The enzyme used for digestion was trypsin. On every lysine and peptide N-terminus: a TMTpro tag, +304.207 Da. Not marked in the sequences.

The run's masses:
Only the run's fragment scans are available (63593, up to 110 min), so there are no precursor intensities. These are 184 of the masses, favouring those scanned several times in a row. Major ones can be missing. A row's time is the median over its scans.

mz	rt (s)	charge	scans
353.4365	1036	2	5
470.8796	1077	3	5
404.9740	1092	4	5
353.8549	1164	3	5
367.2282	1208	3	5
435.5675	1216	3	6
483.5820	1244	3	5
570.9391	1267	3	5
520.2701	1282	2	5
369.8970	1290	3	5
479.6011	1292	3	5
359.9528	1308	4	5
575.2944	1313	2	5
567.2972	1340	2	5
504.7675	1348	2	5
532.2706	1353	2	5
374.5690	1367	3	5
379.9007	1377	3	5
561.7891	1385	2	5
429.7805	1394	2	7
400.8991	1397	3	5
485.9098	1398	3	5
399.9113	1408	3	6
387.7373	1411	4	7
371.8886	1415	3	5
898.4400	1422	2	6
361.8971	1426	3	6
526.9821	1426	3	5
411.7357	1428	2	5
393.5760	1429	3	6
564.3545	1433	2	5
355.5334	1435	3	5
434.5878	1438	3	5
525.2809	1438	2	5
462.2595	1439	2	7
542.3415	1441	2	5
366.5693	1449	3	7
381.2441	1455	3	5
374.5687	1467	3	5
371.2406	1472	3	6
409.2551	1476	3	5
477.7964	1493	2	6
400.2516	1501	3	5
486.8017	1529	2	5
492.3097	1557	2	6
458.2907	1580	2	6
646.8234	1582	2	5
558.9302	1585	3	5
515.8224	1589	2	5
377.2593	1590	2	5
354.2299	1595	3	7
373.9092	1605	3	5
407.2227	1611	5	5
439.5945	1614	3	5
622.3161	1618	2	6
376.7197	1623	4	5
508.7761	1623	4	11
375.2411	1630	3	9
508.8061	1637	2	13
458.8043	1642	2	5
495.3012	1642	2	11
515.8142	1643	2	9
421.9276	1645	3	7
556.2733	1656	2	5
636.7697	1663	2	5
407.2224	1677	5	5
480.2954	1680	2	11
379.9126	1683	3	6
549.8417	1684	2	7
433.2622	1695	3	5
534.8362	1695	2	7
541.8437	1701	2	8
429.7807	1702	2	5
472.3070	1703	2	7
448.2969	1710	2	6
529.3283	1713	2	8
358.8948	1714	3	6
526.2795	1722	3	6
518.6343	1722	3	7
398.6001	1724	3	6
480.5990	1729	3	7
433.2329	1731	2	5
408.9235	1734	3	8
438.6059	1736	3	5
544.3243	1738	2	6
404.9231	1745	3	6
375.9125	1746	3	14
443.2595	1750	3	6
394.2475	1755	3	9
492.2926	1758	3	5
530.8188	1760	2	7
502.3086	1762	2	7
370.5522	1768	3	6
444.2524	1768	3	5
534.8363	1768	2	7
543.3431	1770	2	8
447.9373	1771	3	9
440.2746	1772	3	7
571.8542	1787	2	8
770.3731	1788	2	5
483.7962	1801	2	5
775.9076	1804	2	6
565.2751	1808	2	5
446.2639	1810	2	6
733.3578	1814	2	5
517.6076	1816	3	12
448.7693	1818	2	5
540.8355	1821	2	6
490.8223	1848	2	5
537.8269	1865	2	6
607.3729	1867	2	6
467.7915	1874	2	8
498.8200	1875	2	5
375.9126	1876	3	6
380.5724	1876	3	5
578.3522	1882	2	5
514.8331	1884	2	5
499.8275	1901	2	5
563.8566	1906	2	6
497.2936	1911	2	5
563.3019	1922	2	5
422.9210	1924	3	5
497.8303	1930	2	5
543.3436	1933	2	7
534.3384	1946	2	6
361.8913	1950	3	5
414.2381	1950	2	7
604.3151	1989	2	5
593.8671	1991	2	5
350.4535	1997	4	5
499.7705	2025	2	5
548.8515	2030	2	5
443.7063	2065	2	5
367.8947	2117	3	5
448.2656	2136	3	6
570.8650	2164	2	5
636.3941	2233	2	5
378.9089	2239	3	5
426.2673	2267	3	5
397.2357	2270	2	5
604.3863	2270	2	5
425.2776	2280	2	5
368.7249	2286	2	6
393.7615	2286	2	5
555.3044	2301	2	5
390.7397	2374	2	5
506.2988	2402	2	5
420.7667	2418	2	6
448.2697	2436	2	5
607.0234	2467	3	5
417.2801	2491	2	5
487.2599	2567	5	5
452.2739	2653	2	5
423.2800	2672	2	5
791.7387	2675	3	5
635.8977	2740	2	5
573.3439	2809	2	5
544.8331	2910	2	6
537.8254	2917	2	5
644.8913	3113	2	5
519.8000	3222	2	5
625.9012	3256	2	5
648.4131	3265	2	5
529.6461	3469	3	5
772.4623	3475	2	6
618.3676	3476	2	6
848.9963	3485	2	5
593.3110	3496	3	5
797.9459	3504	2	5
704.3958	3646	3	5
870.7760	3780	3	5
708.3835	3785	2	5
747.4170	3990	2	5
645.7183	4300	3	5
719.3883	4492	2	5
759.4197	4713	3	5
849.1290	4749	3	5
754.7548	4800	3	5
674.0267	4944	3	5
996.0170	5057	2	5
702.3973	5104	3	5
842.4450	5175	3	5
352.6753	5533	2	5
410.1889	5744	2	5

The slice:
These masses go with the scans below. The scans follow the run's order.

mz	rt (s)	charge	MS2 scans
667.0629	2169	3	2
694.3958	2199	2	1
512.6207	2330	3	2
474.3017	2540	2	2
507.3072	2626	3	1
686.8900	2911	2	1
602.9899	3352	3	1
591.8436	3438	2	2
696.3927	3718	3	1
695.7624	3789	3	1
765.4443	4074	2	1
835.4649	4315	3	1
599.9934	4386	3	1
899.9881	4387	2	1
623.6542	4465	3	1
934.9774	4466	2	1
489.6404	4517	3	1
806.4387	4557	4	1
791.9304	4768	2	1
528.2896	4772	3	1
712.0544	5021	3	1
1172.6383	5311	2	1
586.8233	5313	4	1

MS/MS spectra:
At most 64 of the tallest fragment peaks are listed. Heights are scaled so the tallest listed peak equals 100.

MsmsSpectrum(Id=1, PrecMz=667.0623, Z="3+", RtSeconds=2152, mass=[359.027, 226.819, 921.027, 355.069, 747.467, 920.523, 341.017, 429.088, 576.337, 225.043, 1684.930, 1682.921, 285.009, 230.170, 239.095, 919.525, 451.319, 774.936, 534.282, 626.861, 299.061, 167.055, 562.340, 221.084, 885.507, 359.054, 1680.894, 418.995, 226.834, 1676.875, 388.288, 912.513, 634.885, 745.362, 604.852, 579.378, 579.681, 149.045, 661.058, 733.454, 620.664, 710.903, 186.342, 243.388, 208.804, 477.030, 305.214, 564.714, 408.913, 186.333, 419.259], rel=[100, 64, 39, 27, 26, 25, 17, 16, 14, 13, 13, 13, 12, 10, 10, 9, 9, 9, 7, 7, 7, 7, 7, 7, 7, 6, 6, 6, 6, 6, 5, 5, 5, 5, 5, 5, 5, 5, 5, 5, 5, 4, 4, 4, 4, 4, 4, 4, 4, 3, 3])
Top candidate: NN[Deamidated]KGQTPAQK
Probability correct: 0.95
Explained peaks:
mz,ion
747.467,y4
576.337,b5++
451.319,y1
774.936,b9++
534.282,b2
626.861,b6++
579.378,y2
661.058,parent-H2O+++
733.454,y8++
710.903,b8++
305.214,whole tag
419.259,b1

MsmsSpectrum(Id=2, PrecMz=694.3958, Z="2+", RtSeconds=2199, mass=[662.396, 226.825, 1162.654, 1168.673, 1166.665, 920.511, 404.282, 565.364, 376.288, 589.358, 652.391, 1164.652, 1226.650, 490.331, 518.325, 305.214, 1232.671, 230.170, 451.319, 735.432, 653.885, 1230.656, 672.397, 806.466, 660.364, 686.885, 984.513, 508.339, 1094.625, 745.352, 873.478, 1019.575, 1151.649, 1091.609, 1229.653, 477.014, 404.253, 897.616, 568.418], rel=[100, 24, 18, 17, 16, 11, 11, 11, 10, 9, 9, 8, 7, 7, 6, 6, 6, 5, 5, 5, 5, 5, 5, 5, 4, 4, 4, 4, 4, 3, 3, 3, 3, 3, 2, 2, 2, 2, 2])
Top candidate: VNAM[Oxidation]SGGK
Probability correct: 0.99
Explained peaks:
mz,ion
662.396,parent-CH4SO++
920.511,y7-CH4SO
404.282,b1
565.364,y3
376.288,a1
589.358,b3
652.391,y4
490.331,a2
518.325,b2
305.214,whole tag
451.319,y1
735.432,y5-CH4SO
672.397,b4-CH4SO
806.466,y6-CH4SO
984.513,y7
508.339,y2
873.478,b7-CH4SO

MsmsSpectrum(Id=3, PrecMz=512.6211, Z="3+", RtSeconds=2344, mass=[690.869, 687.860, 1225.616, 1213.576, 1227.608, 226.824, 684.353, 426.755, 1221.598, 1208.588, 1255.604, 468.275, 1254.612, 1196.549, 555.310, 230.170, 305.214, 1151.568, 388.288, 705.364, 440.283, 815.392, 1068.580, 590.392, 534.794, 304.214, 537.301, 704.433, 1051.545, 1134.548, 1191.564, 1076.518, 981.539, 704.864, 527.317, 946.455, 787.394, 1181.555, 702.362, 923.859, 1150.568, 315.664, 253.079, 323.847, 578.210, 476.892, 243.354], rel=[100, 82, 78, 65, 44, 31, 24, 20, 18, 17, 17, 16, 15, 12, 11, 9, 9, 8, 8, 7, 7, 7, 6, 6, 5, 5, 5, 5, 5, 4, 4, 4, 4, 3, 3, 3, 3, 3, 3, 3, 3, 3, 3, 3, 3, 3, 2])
Top candidate: YSEMNKR
Probability correct: 0.99
Explained peaks:
mz,ion
684.353,b3
426.755,y4++
468.275,b1
555.310,b2
305.214,whole tag
440.283,a1
815.392,b4
1068.580,y6
590.392,y2-NH3
534.794,y6++
304.214,y2++
537.301,b2-H2O
704.433,y3-NH3
1051.545,y6-NH3
981.539,y5
527.317,a2
787.394,a4

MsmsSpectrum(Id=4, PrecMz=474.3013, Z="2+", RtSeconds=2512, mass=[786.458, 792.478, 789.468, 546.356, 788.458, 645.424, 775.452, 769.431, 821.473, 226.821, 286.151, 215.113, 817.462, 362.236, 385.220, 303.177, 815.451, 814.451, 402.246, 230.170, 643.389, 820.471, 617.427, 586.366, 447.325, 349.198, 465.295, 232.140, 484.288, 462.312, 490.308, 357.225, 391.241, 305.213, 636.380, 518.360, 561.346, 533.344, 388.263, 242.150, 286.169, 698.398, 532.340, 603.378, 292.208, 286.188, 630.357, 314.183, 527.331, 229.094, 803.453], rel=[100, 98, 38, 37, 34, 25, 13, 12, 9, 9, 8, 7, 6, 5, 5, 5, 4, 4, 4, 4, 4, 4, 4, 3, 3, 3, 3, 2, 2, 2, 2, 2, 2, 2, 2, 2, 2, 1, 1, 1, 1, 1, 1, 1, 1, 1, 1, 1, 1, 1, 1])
Top candidate: GLAVAGR
Probability correct: 0.30
Explained peaks:
mz,ion
546.356,b3
645.424,b4
286.151,y3-NH3
215.113,y2-NH3
362.236,b1
385.220,y4-NH3
303.177,y3
402.246,y4
617.427,a4
586.366,y6
447.325,a2
465.295,parent-H2O++
232.140,y2
305.213,whole tag
518.360,a3
242.150,internal-AVA

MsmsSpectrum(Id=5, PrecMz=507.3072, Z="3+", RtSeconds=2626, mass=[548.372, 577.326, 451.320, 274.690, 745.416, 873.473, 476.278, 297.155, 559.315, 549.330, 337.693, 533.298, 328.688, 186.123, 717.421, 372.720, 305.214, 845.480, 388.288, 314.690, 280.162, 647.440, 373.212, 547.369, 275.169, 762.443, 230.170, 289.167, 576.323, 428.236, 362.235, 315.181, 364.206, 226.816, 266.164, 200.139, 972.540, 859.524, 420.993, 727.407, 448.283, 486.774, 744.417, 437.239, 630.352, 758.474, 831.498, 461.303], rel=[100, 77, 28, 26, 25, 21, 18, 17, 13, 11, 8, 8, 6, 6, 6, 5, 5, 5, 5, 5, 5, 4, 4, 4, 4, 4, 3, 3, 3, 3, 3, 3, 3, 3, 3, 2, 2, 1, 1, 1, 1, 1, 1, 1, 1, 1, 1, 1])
Top candidate: GNTPAQVPK
Probability correct: 0.99
Explained peaks:
mz,ion
548.372,y2
577.326,b3
451.320,y1
274.690,y2++
745.416,b5
873.473,b6
476.278,b2
297.155,internal-PAQ
559.315,b3-H2O
549.330,a3
717.421,a5
305.214,whole tag
845.480,a6
647.440,y3
362.235,b1
972.540,b7
727.407,b5-H2O
448.283,a2
758.474,y4-NH3

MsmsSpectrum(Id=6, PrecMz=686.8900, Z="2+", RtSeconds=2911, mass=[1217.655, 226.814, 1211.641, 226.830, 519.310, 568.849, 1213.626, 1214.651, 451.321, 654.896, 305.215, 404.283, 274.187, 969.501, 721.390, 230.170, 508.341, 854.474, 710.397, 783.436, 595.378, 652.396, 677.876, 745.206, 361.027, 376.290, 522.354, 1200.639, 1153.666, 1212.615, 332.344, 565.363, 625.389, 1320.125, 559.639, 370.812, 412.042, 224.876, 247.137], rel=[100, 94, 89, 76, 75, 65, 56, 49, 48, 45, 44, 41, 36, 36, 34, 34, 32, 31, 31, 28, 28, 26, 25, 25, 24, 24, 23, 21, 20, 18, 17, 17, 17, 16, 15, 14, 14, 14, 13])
Against scan 2, this peptide measures about 15.01 Da lighter. Shared peaks include that scan's b1, y1, y2, y3 and y4. Shifted by that mass: that scan's y7 to 969.501.
Top candidate: VN[Deamidated]AMSGGK
Probability correct: 0.99
Explained peaks:
mz,ion
519.310,b2
451.321,y1
305.215,whole tag
404.283,b1
969.501,y7
721.390,b4
508.341,y2
854.474,y6
783.436,y5
652.396,y4
376.290,a1
565.363,y3

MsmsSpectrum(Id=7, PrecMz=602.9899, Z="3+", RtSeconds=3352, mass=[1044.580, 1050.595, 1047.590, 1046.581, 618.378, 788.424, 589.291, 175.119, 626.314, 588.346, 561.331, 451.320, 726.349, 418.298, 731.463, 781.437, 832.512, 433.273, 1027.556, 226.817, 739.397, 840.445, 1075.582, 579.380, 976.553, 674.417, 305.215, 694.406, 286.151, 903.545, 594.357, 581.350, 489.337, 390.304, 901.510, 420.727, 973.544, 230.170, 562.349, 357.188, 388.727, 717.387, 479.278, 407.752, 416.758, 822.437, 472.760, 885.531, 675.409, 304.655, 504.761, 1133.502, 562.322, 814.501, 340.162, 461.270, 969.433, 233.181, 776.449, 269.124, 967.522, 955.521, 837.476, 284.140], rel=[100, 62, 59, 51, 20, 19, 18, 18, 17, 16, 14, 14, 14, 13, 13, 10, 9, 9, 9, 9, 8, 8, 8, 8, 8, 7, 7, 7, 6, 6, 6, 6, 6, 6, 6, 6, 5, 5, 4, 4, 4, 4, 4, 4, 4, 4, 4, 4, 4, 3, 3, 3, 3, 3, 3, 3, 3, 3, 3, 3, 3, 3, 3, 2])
Top candidate: SSM[Oxidation]ITWSDQK
Probability correct: 0.90
Explained peaks:
mz,ion
626.314,b3
451.320,y1
781.437,y4
739.397,b4
840.445,b5
579.380,y2
305.215,whole tag
694.406,y3
562.349,y2-NH3
479.278,b2
822.437,b5-H2O
461.270,b2-H2O
776.449,b5-CH4SO
967.522,y5
Likely interfering peptide: IAELTAQR, charge 2, m/z 603.36; its peaks: y1 175.119, b2 489.337, y5 588.346, b3 618.378, y6 717.387, b4 731.463, y7 788.424, b5 832.512, b6 903.545

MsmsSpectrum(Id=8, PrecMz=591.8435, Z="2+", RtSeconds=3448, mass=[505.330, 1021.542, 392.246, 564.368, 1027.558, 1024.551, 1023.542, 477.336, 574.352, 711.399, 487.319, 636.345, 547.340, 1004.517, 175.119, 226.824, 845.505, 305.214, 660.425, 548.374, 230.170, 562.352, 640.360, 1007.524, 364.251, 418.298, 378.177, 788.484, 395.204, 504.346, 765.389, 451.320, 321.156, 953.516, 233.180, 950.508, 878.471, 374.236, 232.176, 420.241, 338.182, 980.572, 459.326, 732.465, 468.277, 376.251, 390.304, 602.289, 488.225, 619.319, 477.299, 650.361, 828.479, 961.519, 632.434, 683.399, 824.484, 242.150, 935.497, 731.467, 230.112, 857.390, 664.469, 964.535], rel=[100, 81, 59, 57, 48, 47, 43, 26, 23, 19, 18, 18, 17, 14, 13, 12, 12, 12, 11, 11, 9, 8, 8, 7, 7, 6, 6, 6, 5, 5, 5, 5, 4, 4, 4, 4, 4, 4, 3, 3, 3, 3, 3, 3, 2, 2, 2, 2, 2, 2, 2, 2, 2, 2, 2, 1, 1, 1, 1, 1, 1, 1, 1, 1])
Top candidate: LELQGYR
Probability correct: 0.90
Explained peaks:
mz,ion
636.345,y5
547.340,b2
175.119,y1
845.505,b5
305.214,whole tag
660.425,b3
418.298,b1
378.177,y3-NH3
788.484,b4
395.204,y3
765.389,y6
321.156,y2-NH3
338.182,y2
390.304,a1
619.319,y5-NH3
828.479,b5-NH3
632.434,a3

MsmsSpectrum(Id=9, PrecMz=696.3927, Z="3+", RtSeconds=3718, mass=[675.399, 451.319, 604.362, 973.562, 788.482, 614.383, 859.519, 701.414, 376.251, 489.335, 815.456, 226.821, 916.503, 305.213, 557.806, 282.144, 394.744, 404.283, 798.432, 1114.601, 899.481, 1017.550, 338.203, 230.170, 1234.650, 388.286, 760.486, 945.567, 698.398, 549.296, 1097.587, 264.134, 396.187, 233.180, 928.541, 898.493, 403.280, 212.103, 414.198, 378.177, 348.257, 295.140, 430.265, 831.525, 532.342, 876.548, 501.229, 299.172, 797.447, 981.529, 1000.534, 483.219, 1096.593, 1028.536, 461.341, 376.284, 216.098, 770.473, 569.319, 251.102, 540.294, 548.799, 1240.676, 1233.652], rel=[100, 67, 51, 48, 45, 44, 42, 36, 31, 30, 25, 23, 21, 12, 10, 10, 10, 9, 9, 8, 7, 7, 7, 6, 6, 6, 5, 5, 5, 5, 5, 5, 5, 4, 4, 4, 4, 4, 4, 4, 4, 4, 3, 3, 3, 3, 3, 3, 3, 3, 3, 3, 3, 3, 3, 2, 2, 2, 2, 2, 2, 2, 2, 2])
Top candidate: AIN[Deamidated]ALANPTTNSYK
Probability correct: 0.99
Explained peaks:
mz,ion
675.399,b4
451.319,y1
604.362,b3
973.562,b7
788.482,b5
614.383,y2
859.519,b6
701.414,y3
376.251,b1
489.335,b2
815.456,y4
916.503,y5
305.213,whole tag
557.806,y7++
798.432,y4-NH3
1114.601,y7
899.481,y5-NH3
1017.550,y6
760.486,a5
945.567,a7
549.296,y7-NH3++
1097.587,y7-NH3
898.493,y5-H2O
212.103,internal-NP
414.198,internal-NPTT
348.257,a1
831.525,a6
501.229,internal-PTTNS
299.172,internal-LAN
797.447,y4-H2O
1000.534,y6-NH3
1096.593,y7-H2O
461.341,a2
216.098,internal-TN
770.473,b5-H2O
251.102,internal-SY
548.799,y7-H2O++

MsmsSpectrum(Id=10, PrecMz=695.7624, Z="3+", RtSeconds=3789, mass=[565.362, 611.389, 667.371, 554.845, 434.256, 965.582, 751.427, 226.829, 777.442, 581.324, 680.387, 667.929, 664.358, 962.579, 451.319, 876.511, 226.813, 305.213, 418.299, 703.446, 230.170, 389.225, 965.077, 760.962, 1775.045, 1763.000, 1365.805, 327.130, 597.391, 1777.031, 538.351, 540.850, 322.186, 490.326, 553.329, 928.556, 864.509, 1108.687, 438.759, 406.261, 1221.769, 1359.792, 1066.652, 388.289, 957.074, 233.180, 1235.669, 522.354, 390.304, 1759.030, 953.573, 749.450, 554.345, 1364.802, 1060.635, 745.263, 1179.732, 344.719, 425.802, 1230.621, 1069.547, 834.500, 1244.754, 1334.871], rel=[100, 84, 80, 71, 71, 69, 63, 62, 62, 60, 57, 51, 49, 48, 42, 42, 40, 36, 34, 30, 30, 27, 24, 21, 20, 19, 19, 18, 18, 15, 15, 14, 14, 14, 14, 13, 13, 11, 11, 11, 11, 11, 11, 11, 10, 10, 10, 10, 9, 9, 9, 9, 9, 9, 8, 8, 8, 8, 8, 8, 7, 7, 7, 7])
Top candidate: IKEELIAN[Deamidated]NK
Probability correct: 0.99
Explained peaks:
mz,ion
565.362,y2
611.389,b5++
554.845,b4++
751.427,y4
680.387,y3
667.929,b6++
451.319,y1
305.213,whole tag
418.299,b1
703.446,b7++
760.962,b8++
490.326,b3++
864.509,y5
1108.687,b4
1221.769,b5
1235.669,y8
390.304,a1
425.802,b2++
834.500,y9++

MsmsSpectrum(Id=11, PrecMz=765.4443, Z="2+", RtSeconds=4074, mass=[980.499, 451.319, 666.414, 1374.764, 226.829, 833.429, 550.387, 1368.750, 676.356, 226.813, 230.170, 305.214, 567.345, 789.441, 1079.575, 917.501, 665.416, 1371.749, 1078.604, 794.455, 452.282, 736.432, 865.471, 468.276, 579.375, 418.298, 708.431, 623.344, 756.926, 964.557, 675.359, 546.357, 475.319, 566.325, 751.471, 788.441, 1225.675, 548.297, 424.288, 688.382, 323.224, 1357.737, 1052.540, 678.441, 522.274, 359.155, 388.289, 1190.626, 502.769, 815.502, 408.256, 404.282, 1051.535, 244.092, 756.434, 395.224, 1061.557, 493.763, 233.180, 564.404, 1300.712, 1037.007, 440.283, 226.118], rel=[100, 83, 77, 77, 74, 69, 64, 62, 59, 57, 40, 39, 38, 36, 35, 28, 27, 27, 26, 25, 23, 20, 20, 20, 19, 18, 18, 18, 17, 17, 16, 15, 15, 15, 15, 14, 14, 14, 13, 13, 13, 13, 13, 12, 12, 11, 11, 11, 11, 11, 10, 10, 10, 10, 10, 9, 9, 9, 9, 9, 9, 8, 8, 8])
Top candidate: FNGLEDVK
Probability correct: 0.99
Explained peaks:
mz,ion
980.499,b6
451.319,y1
550.387,y2
305.214,whole tag
1079.575,b7
665.416,y3
1078.604,y7
794.455,y4
452.282,b1
736.432,b4
865.471,b5
708.431,a4
623.344,b3
756.926,parent-NH3++
964.557,y6
566.325,b2
424.288,a1
756.434,parent-H2O++
1061.557,b7-H2O

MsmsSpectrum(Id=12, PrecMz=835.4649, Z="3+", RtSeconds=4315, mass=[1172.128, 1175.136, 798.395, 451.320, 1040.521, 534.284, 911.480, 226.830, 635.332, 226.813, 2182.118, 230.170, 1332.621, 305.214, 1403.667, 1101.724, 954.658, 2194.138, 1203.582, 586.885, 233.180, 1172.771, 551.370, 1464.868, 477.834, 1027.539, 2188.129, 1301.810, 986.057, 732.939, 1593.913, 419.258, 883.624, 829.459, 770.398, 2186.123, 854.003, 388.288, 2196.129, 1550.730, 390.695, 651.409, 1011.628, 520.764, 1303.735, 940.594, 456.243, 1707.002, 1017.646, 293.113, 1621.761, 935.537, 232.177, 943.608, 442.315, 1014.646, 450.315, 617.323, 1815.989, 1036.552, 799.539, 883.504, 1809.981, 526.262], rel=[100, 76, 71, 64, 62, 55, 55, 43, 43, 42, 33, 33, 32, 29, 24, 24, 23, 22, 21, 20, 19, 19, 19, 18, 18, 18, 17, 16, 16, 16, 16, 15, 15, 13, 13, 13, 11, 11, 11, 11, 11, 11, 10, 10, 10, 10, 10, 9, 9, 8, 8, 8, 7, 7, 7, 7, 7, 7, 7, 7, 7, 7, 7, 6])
Top candidate: NDTYLEYEAFAKK
Probability correct: 0.99
Explained peaks:
mz,ion
798.395,b4
451.320,y1
1040.521,b6
534.284,b2
911.480,b5
635.332,b3
1332.621,b8
305.214,whole tag
1403.667,b9
1101.724,y4
954.658,y3
1203.582,b7
586.885,y5++
1172.771,y5
551.370,y4++
1464.868,y7
477.834,y3++
1027.539,b12++
1301.810,y6
986.057,y11++
732.939,y7++
1593.913,y8
419.258,b1
883.624,y2
829.459,parent-H2O+++
770.398,a4
854.003,y9++
1550.730,b10
651.409,y6++
1707.002,y9
293.113,internal-EY
1621.761,b11
935.537,y10++
442.315,y2++
617.323,b3-H2O

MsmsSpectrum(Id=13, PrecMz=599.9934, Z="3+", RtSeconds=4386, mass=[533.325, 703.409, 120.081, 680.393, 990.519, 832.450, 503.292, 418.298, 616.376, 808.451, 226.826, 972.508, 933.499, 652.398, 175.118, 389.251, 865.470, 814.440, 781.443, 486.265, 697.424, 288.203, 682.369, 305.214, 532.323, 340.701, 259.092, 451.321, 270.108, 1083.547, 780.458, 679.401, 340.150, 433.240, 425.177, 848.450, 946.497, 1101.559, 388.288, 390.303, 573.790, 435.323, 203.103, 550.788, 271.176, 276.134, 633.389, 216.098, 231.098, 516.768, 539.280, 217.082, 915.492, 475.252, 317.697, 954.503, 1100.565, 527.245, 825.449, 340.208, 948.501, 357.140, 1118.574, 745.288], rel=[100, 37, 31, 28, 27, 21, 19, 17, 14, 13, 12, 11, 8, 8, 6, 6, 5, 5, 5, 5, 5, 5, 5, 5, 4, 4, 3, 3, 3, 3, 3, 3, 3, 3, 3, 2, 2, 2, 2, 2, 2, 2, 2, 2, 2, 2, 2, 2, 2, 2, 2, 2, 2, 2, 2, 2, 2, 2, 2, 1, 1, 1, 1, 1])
Top candidate: LDFQGTESLNTLR
Probability correct: 0.99
Explained peaks:
mz,ion
533.325,b2
703.409,y6
120.081,imm F
680.393,b3
990.519,y9
832.450,y7
503.292,y4
418.298,b1
616.376,y5
808.451,b4
972.508,y9-H2O
933.499,y8
652.398,a3
175.118,y1
389.251,y3
865.470,b5
814.440,y7-H2O
486.265,y4-NH3
288.203,y2
305.214,whole tag
780.458,a4
848.450,b5-NH3
1101.559,y10-NH3
390.303,a1
203.103,internal-TE-CO
550.788,y10-H2O++
271.176,y2-NH3
276.134,internal-FQ
216.098,internal-NT
231.098,internal-TE
217.082,internal-ES
915.492,y8-H2O
1100.565,y10-H2O
948.501,b6-H2O
1118.574,y10

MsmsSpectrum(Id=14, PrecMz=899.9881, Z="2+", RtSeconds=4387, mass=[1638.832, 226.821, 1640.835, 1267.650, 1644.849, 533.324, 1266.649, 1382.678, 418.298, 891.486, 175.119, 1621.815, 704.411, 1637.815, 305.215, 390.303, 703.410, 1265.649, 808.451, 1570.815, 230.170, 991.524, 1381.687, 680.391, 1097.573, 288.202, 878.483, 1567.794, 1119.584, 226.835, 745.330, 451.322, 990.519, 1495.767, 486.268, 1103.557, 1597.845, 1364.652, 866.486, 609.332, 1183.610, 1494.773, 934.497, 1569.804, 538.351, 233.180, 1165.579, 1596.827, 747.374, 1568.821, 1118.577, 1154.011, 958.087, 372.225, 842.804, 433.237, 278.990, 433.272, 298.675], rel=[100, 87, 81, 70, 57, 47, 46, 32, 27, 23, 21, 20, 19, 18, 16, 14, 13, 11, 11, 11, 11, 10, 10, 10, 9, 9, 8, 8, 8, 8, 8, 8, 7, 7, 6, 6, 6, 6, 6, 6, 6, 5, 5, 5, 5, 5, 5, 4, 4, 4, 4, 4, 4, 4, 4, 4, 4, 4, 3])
Top candidate: LDFQGTESLNTLR at M+1
Probability correct: 0.99
Explained peaks:
mz,ion
1267.650,y11 iso2
533.324,b2
1266.649,y11 iso1
418.298,b1
175.119,y1
704.411,y6 iso1
305.215,whole tag
390.303,a1
703.410,y6
1265.649,y11
808.451,b4
991.524,y9 iso1
680.391,b3
288.202,y2
1119.584,y10 iso1
990.519,y9
486.268,y4-NH3
1118.577,y10
372.225,y3-NH3

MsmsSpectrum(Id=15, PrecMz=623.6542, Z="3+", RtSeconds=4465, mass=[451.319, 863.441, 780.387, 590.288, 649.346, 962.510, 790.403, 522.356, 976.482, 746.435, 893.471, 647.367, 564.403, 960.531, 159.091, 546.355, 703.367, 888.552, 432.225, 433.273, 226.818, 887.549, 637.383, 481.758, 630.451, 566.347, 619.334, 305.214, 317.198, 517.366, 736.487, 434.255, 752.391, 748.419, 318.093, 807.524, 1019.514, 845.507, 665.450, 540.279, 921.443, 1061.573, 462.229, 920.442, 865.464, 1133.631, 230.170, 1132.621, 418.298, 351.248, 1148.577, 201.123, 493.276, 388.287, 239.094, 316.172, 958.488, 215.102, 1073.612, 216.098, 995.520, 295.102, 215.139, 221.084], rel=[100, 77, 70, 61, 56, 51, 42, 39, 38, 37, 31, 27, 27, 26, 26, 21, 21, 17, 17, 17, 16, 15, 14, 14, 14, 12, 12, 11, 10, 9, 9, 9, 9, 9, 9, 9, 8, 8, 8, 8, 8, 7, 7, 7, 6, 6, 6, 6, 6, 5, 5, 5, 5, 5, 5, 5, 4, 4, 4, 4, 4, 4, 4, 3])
Top candidate: ESQMIWSLGASAER
Probability correct: 0.99
Explained peaks:
mz,ion
780.387,b4
590.288,y6
649.346,b3
790.403,y8
976.482,y9
893.471,b5
159.091,imm W
703.367,y7
305.214,whole tag
434.255,b1
752.391,a4
462.229,y4
1148.577,b7-H2O
216.098,internal-GAS
Likely interfering peptide: QISDDVVALTAK, charge 3, m/z 623.37; its peaks: y1 451.319, y2 522.356, b2 546.355, y4 736.487, y5 807.524, b5 863.441, b6 962.510, b7 1061.573, b8 1132.621

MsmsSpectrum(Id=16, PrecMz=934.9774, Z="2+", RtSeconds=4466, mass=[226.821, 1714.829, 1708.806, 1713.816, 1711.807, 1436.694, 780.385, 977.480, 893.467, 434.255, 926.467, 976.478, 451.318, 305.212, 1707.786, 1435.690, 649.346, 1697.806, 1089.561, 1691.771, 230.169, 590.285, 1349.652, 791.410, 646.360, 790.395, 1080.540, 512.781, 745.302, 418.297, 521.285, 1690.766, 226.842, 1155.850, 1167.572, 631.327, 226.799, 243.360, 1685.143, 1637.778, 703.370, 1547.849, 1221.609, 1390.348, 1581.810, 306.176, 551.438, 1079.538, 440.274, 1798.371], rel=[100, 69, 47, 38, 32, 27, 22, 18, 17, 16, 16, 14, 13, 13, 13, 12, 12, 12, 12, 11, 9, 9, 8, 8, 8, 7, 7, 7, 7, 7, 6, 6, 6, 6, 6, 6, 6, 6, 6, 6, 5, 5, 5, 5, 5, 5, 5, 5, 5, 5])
The same neutral mass as scan 15, at another charge and at about the same time. Recurring here: scan 15's b1, b3, b4, b5, y6, y7, y8 and y9.
Top candidate: ESQMIWSLGASAER
Probability correct: 0.99
Explained peaks:
mz,ion
780.385,b4
893.467,b5
434.255,b1
926.467,parent-NH3++
976.478,y9
305.212,whole tag
1435.690,y13
649.346,b3
1089.561,y10
590.285,y6
790.395,y8
521.285,b2
631.327,b3-H2O
703.370,y7
1079.538,b6

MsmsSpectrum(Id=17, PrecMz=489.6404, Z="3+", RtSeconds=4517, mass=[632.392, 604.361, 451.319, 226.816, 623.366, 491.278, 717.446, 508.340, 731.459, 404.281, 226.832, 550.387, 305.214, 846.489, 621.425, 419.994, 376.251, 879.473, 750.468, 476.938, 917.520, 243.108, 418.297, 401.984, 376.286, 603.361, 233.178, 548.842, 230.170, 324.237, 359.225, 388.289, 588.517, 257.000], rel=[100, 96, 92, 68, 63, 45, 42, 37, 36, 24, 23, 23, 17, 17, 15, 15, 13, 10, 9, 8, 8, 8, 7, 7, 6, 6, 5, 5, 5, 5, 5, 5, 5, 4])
Top candidate: ADLLEAVK
Probability correct: 0.99
Explained peaks:
mz,ion
604.361,b3
451.319,y1
491.278,b2
717.446,b4
550.387,y2
305.214,whole tag
846.489,b5
621.425,y3
376.251,b1
750.468,y4
917.520,b6

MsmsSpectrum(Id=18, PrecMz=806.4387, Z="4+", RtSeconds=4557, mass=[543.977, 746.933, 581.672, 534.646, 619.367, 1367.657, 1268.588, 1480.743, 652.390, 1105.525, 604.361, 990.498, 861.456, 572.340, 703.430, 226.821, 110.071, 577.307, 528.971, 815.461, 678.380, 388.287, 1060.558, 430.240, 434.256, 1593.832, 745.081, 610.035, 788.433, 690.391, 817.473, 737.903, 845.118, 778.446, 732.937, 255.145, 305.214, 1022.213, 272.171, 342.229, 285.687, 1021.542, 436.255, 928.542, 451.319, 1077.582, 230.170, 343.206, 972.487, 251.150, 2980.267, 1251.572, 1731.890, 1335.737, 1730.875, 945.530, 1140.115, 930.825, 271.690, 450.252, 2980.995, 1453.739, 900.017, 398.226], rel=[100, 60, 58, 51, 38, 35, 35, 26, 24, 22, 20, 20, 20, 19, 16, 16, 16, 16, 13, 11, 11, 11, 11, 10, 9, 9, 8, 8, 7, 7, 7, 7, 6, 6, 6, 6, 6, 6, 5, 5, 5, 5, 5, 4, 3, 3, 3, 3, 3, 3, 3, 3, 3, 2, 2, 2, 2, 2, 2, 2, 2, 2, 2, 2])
Top candidate: ELGVNQDKHLIVYDEGNLFSAPR
Probability correct: 0.99
Explained peaks:
mz,ion
543.977,b9+++
746.933,b8++
581.672,b10+++
619.367,b11+++
1367.657,y12
1268.588,y11
1480.743,y13
652.390,b12+++
1105.525,y10
604.361,b3
990.498,y9
861.456,y8
703.430,b4
110.071,imm H
577.307,y5
815.461,b9++
1060.558,b7
430.240,y4
434.256,b1
1593.832,y14
745.081,b14+++
690.391,y6
817.473,b5
845.118,b17+++
255.145,y2-NH3
305.214,whole tag
272.171,y2
928.542,b11++
343.206,y3
972.487,y9-H2O
251.150,internal-HL
1251.572,y11-NH3
1731.890,y15 iso1
1730.875,y15
945.530,b6

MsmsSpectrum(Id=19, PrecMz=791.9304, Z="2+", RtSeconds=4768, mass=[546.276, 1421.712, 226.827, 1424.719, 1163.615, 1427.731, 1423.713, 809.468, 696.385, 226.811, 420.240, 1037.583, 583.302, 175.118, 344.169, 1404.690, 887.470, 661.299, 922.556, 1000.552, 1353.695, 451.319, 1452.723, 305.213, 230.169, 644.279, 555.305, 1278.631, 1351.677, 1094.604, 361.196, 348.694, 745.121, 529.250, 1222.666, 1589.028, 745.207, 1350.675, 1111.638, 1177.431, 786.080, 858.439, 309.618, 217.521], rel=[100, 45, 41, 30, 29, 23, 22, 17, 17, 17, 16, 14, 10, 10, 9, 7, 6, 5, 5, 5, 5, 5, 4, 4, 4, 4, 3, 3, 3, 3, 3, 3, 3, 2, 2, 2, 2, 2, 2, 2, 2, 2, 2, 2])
Top candidate: DYLLIDGQWR
Probability correct: 0.99
Explained peaks:
mz,ion
546.276,y4
1163.615,y9
809.468,b4
696.385,b3
420.240,b1
1037.583,b6
583.302,b2
175.118,y1
344.169,y2-NH3
887.470,y7
661.299,y5
922.556,b5
1000.552,y8
305.213,whole tag
644.279,y5-NH3
555.305,a2
1094.604,b7
361.196,y2
529.250,y4-NH3
1222.666,b8

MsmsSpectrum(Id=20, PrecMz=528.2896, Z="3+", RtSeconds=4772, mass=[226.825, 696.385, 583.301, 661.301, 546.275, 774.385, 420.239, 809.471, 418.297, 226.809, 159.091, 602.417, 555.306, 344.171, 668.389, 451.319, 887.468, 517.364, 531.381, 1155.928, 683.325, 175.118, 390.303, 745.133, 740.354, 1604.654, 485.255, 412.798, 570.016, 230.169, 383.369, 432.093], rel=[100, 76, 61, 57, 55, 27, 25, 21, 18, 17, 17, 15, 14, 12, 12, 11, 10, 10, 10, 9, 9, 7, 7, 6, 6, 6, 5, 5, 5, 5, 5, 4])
The same neutral mass as scan 19, at another charge and at about the same time. Shared peaks include scan 19's b1, b2, b3, b4, y1, y4, y5 and y7.
Top candidate: DYLLIDGQWR
Probability correct: 0.99
Explained peaks:
mz,ion
696.385,b3
583.301,b2
661.301,y5
546.275,y4
774.385,y6
420.239,b1
809.471,b4
159.091,imm W
555.306,a2
344.171,y2-NH3
668.389,a3
887.468,y7
175.118,y1

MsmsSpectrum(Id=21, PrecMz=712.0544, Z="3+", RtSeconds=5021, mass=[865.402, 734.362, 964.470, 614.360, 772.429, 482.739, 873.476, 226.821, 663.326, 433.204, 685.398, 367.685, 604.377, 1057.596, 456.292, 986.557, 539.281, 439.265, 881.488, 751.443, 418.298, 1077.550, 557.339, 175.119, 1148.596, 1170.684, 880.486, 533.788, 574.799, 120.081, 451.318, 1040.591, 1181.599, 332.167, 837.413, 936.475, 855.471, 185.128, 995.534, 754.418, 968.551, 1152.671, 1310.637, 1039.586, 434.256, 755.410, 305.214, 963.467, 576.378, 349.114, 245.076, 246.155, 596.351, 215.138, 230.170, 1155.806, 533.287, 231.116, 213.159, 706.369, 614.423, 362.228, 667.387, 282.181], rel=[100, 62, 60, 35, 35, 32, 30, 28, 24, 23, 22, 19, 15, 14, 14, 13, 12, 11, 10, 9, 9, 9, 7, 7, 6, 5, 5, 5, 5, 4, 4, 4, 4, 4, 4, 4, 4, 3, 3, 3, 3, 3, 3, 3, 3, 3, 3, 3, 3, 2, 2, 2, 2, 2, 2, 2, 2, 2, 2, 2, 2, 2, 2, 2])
Top candidate: ENDAMVIALTSAGTPLAR
Probability correct: 0.99
Explained peaks:
mz,ion
865.402,b5
734.362,b4
964.470,b6
614.360,y6
772.429,y8
873.476,y9
663.326,b3
685.398,y7
1057.596,y11
456.292,y4
986.557,y10
439.265,y4-NH3
1077.550,b7
557.339,y5
175.119,y1
1148.596,b8
1170.684,y12
936.475,a6
855.471,y9-H2O
185.128,internal-IA
754.418,y8-H2O
968.551,y10-H2O
1152.671,y12-H2O
1039.586,y11-H2O
434.256,b1
305.214,whole tag
246.155,y2
596.351,y6-H2O
215.138,internal-LT
231.116,internal-MV
213.159,internal-VI
706.369,a4
667.387,y7-H2O
282.181,internal-PLA

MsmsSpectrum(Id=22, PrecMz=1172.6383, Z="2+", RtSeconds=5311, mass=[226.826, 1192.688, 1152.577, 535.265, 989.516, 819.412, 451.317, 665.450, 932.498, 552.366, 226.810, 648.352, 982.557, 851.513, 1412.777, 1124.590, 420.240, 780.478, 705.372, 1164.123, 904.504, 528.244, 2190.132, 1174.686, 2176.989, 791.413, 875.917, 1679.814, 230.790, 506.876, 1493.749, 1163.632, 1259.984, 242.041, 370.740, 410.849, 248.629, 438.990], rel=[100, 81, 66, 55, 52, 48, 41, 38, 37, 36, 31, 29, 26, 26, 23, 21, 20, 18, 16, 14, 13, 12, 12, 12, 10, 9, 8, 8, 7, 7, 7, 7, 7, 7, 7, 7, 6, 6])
Top candidate: DDLGNLGYPLMADLTK
Probability correct: 0.99
Explained peaks:
mz,ion
1192.688,y8
1152.577,b8
535.265,b2
989.516,b7
819.412,b5
451.317,y1
665.450,y3
932.498,b6
552.366,y2
648.352,b3
982.557,y6
851.513,y5
1412.777,y10
1124.590,a8
420.240,b1
780.478,y4
705.372,b4
1164.123,parent-NH3++
904.504,a6
528.244,internal-PLMAD
1174.686,y8-H2O
1679.814,b13
1493.749,b11
1163.632,parent-H2O++

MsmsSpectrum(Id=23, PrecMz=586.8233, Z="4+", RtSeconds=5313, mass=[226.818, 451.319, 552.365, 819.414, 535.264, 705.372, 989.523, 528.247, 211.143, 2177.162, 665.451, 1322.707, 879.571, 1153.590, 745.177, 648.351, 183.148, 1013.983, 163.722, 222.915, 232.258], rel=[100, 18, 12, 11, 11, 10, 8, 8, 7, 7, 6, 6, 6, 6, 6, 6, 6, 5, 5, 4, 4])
The same neutral mass as scan 22, in a different charge state and at about the same time. The peaks in common include that scan's b2, b3, b4, b5, b7, y1, y2 and y3.
Top candidate: DDLGNLGYPLMADLTK
Probability correct: 0.99
Explained peaks:
mz,ion
451.319,y1
552.365,y2
819.414,b5
535.264,b2
705.372,b4
989.523,b7
528.247,internal-PLMAD
665.451,y3
648.351,b3

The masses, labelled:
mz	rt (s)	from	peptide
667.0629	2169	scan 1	NN[Deamidated]KGQTPAQK
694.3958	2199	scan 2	VNAM[Oxidation]SGGK
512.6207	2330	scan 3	YSEMNKR
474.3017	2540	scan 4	GLAVAGR (only a guess)
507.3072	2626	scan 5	GNTPAQVPK
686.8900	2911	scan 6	VN[Deamidated]AMSGGK
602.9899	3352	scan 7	SSM[Oxidation]ITWSDQK
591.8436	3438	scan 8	LELQGYR
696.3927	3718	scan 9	AIN[Deamidated]ALANPTTNSYK
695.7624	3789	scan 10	IKEELIAN[Deamidated]NK
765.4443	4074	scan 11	FNGLEDVK
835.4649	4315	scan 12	NDTYLEYEAFAKK
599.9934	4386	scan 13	LDFQGTESLNTLR
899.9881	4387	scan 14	LDFQGTESLNTLR at M+1
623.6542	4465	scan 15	ESQMIWSLGASAER
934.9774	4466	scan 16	ESQMIWSLGASAER
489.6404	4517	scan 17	ADLLEAVK
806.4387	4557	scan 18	ELGVNQDKHLIVYDEGNLFSAPR
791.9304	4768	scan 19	DYLLIDGQWR
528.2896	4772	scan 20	DYLLIDGQWR
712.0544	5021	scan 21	ENDAMVIALTSAGTPLAR
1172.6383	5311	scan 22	DDLGNLGYPLMADLTK
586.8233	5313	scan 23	DDLGNLGYPLMADLTK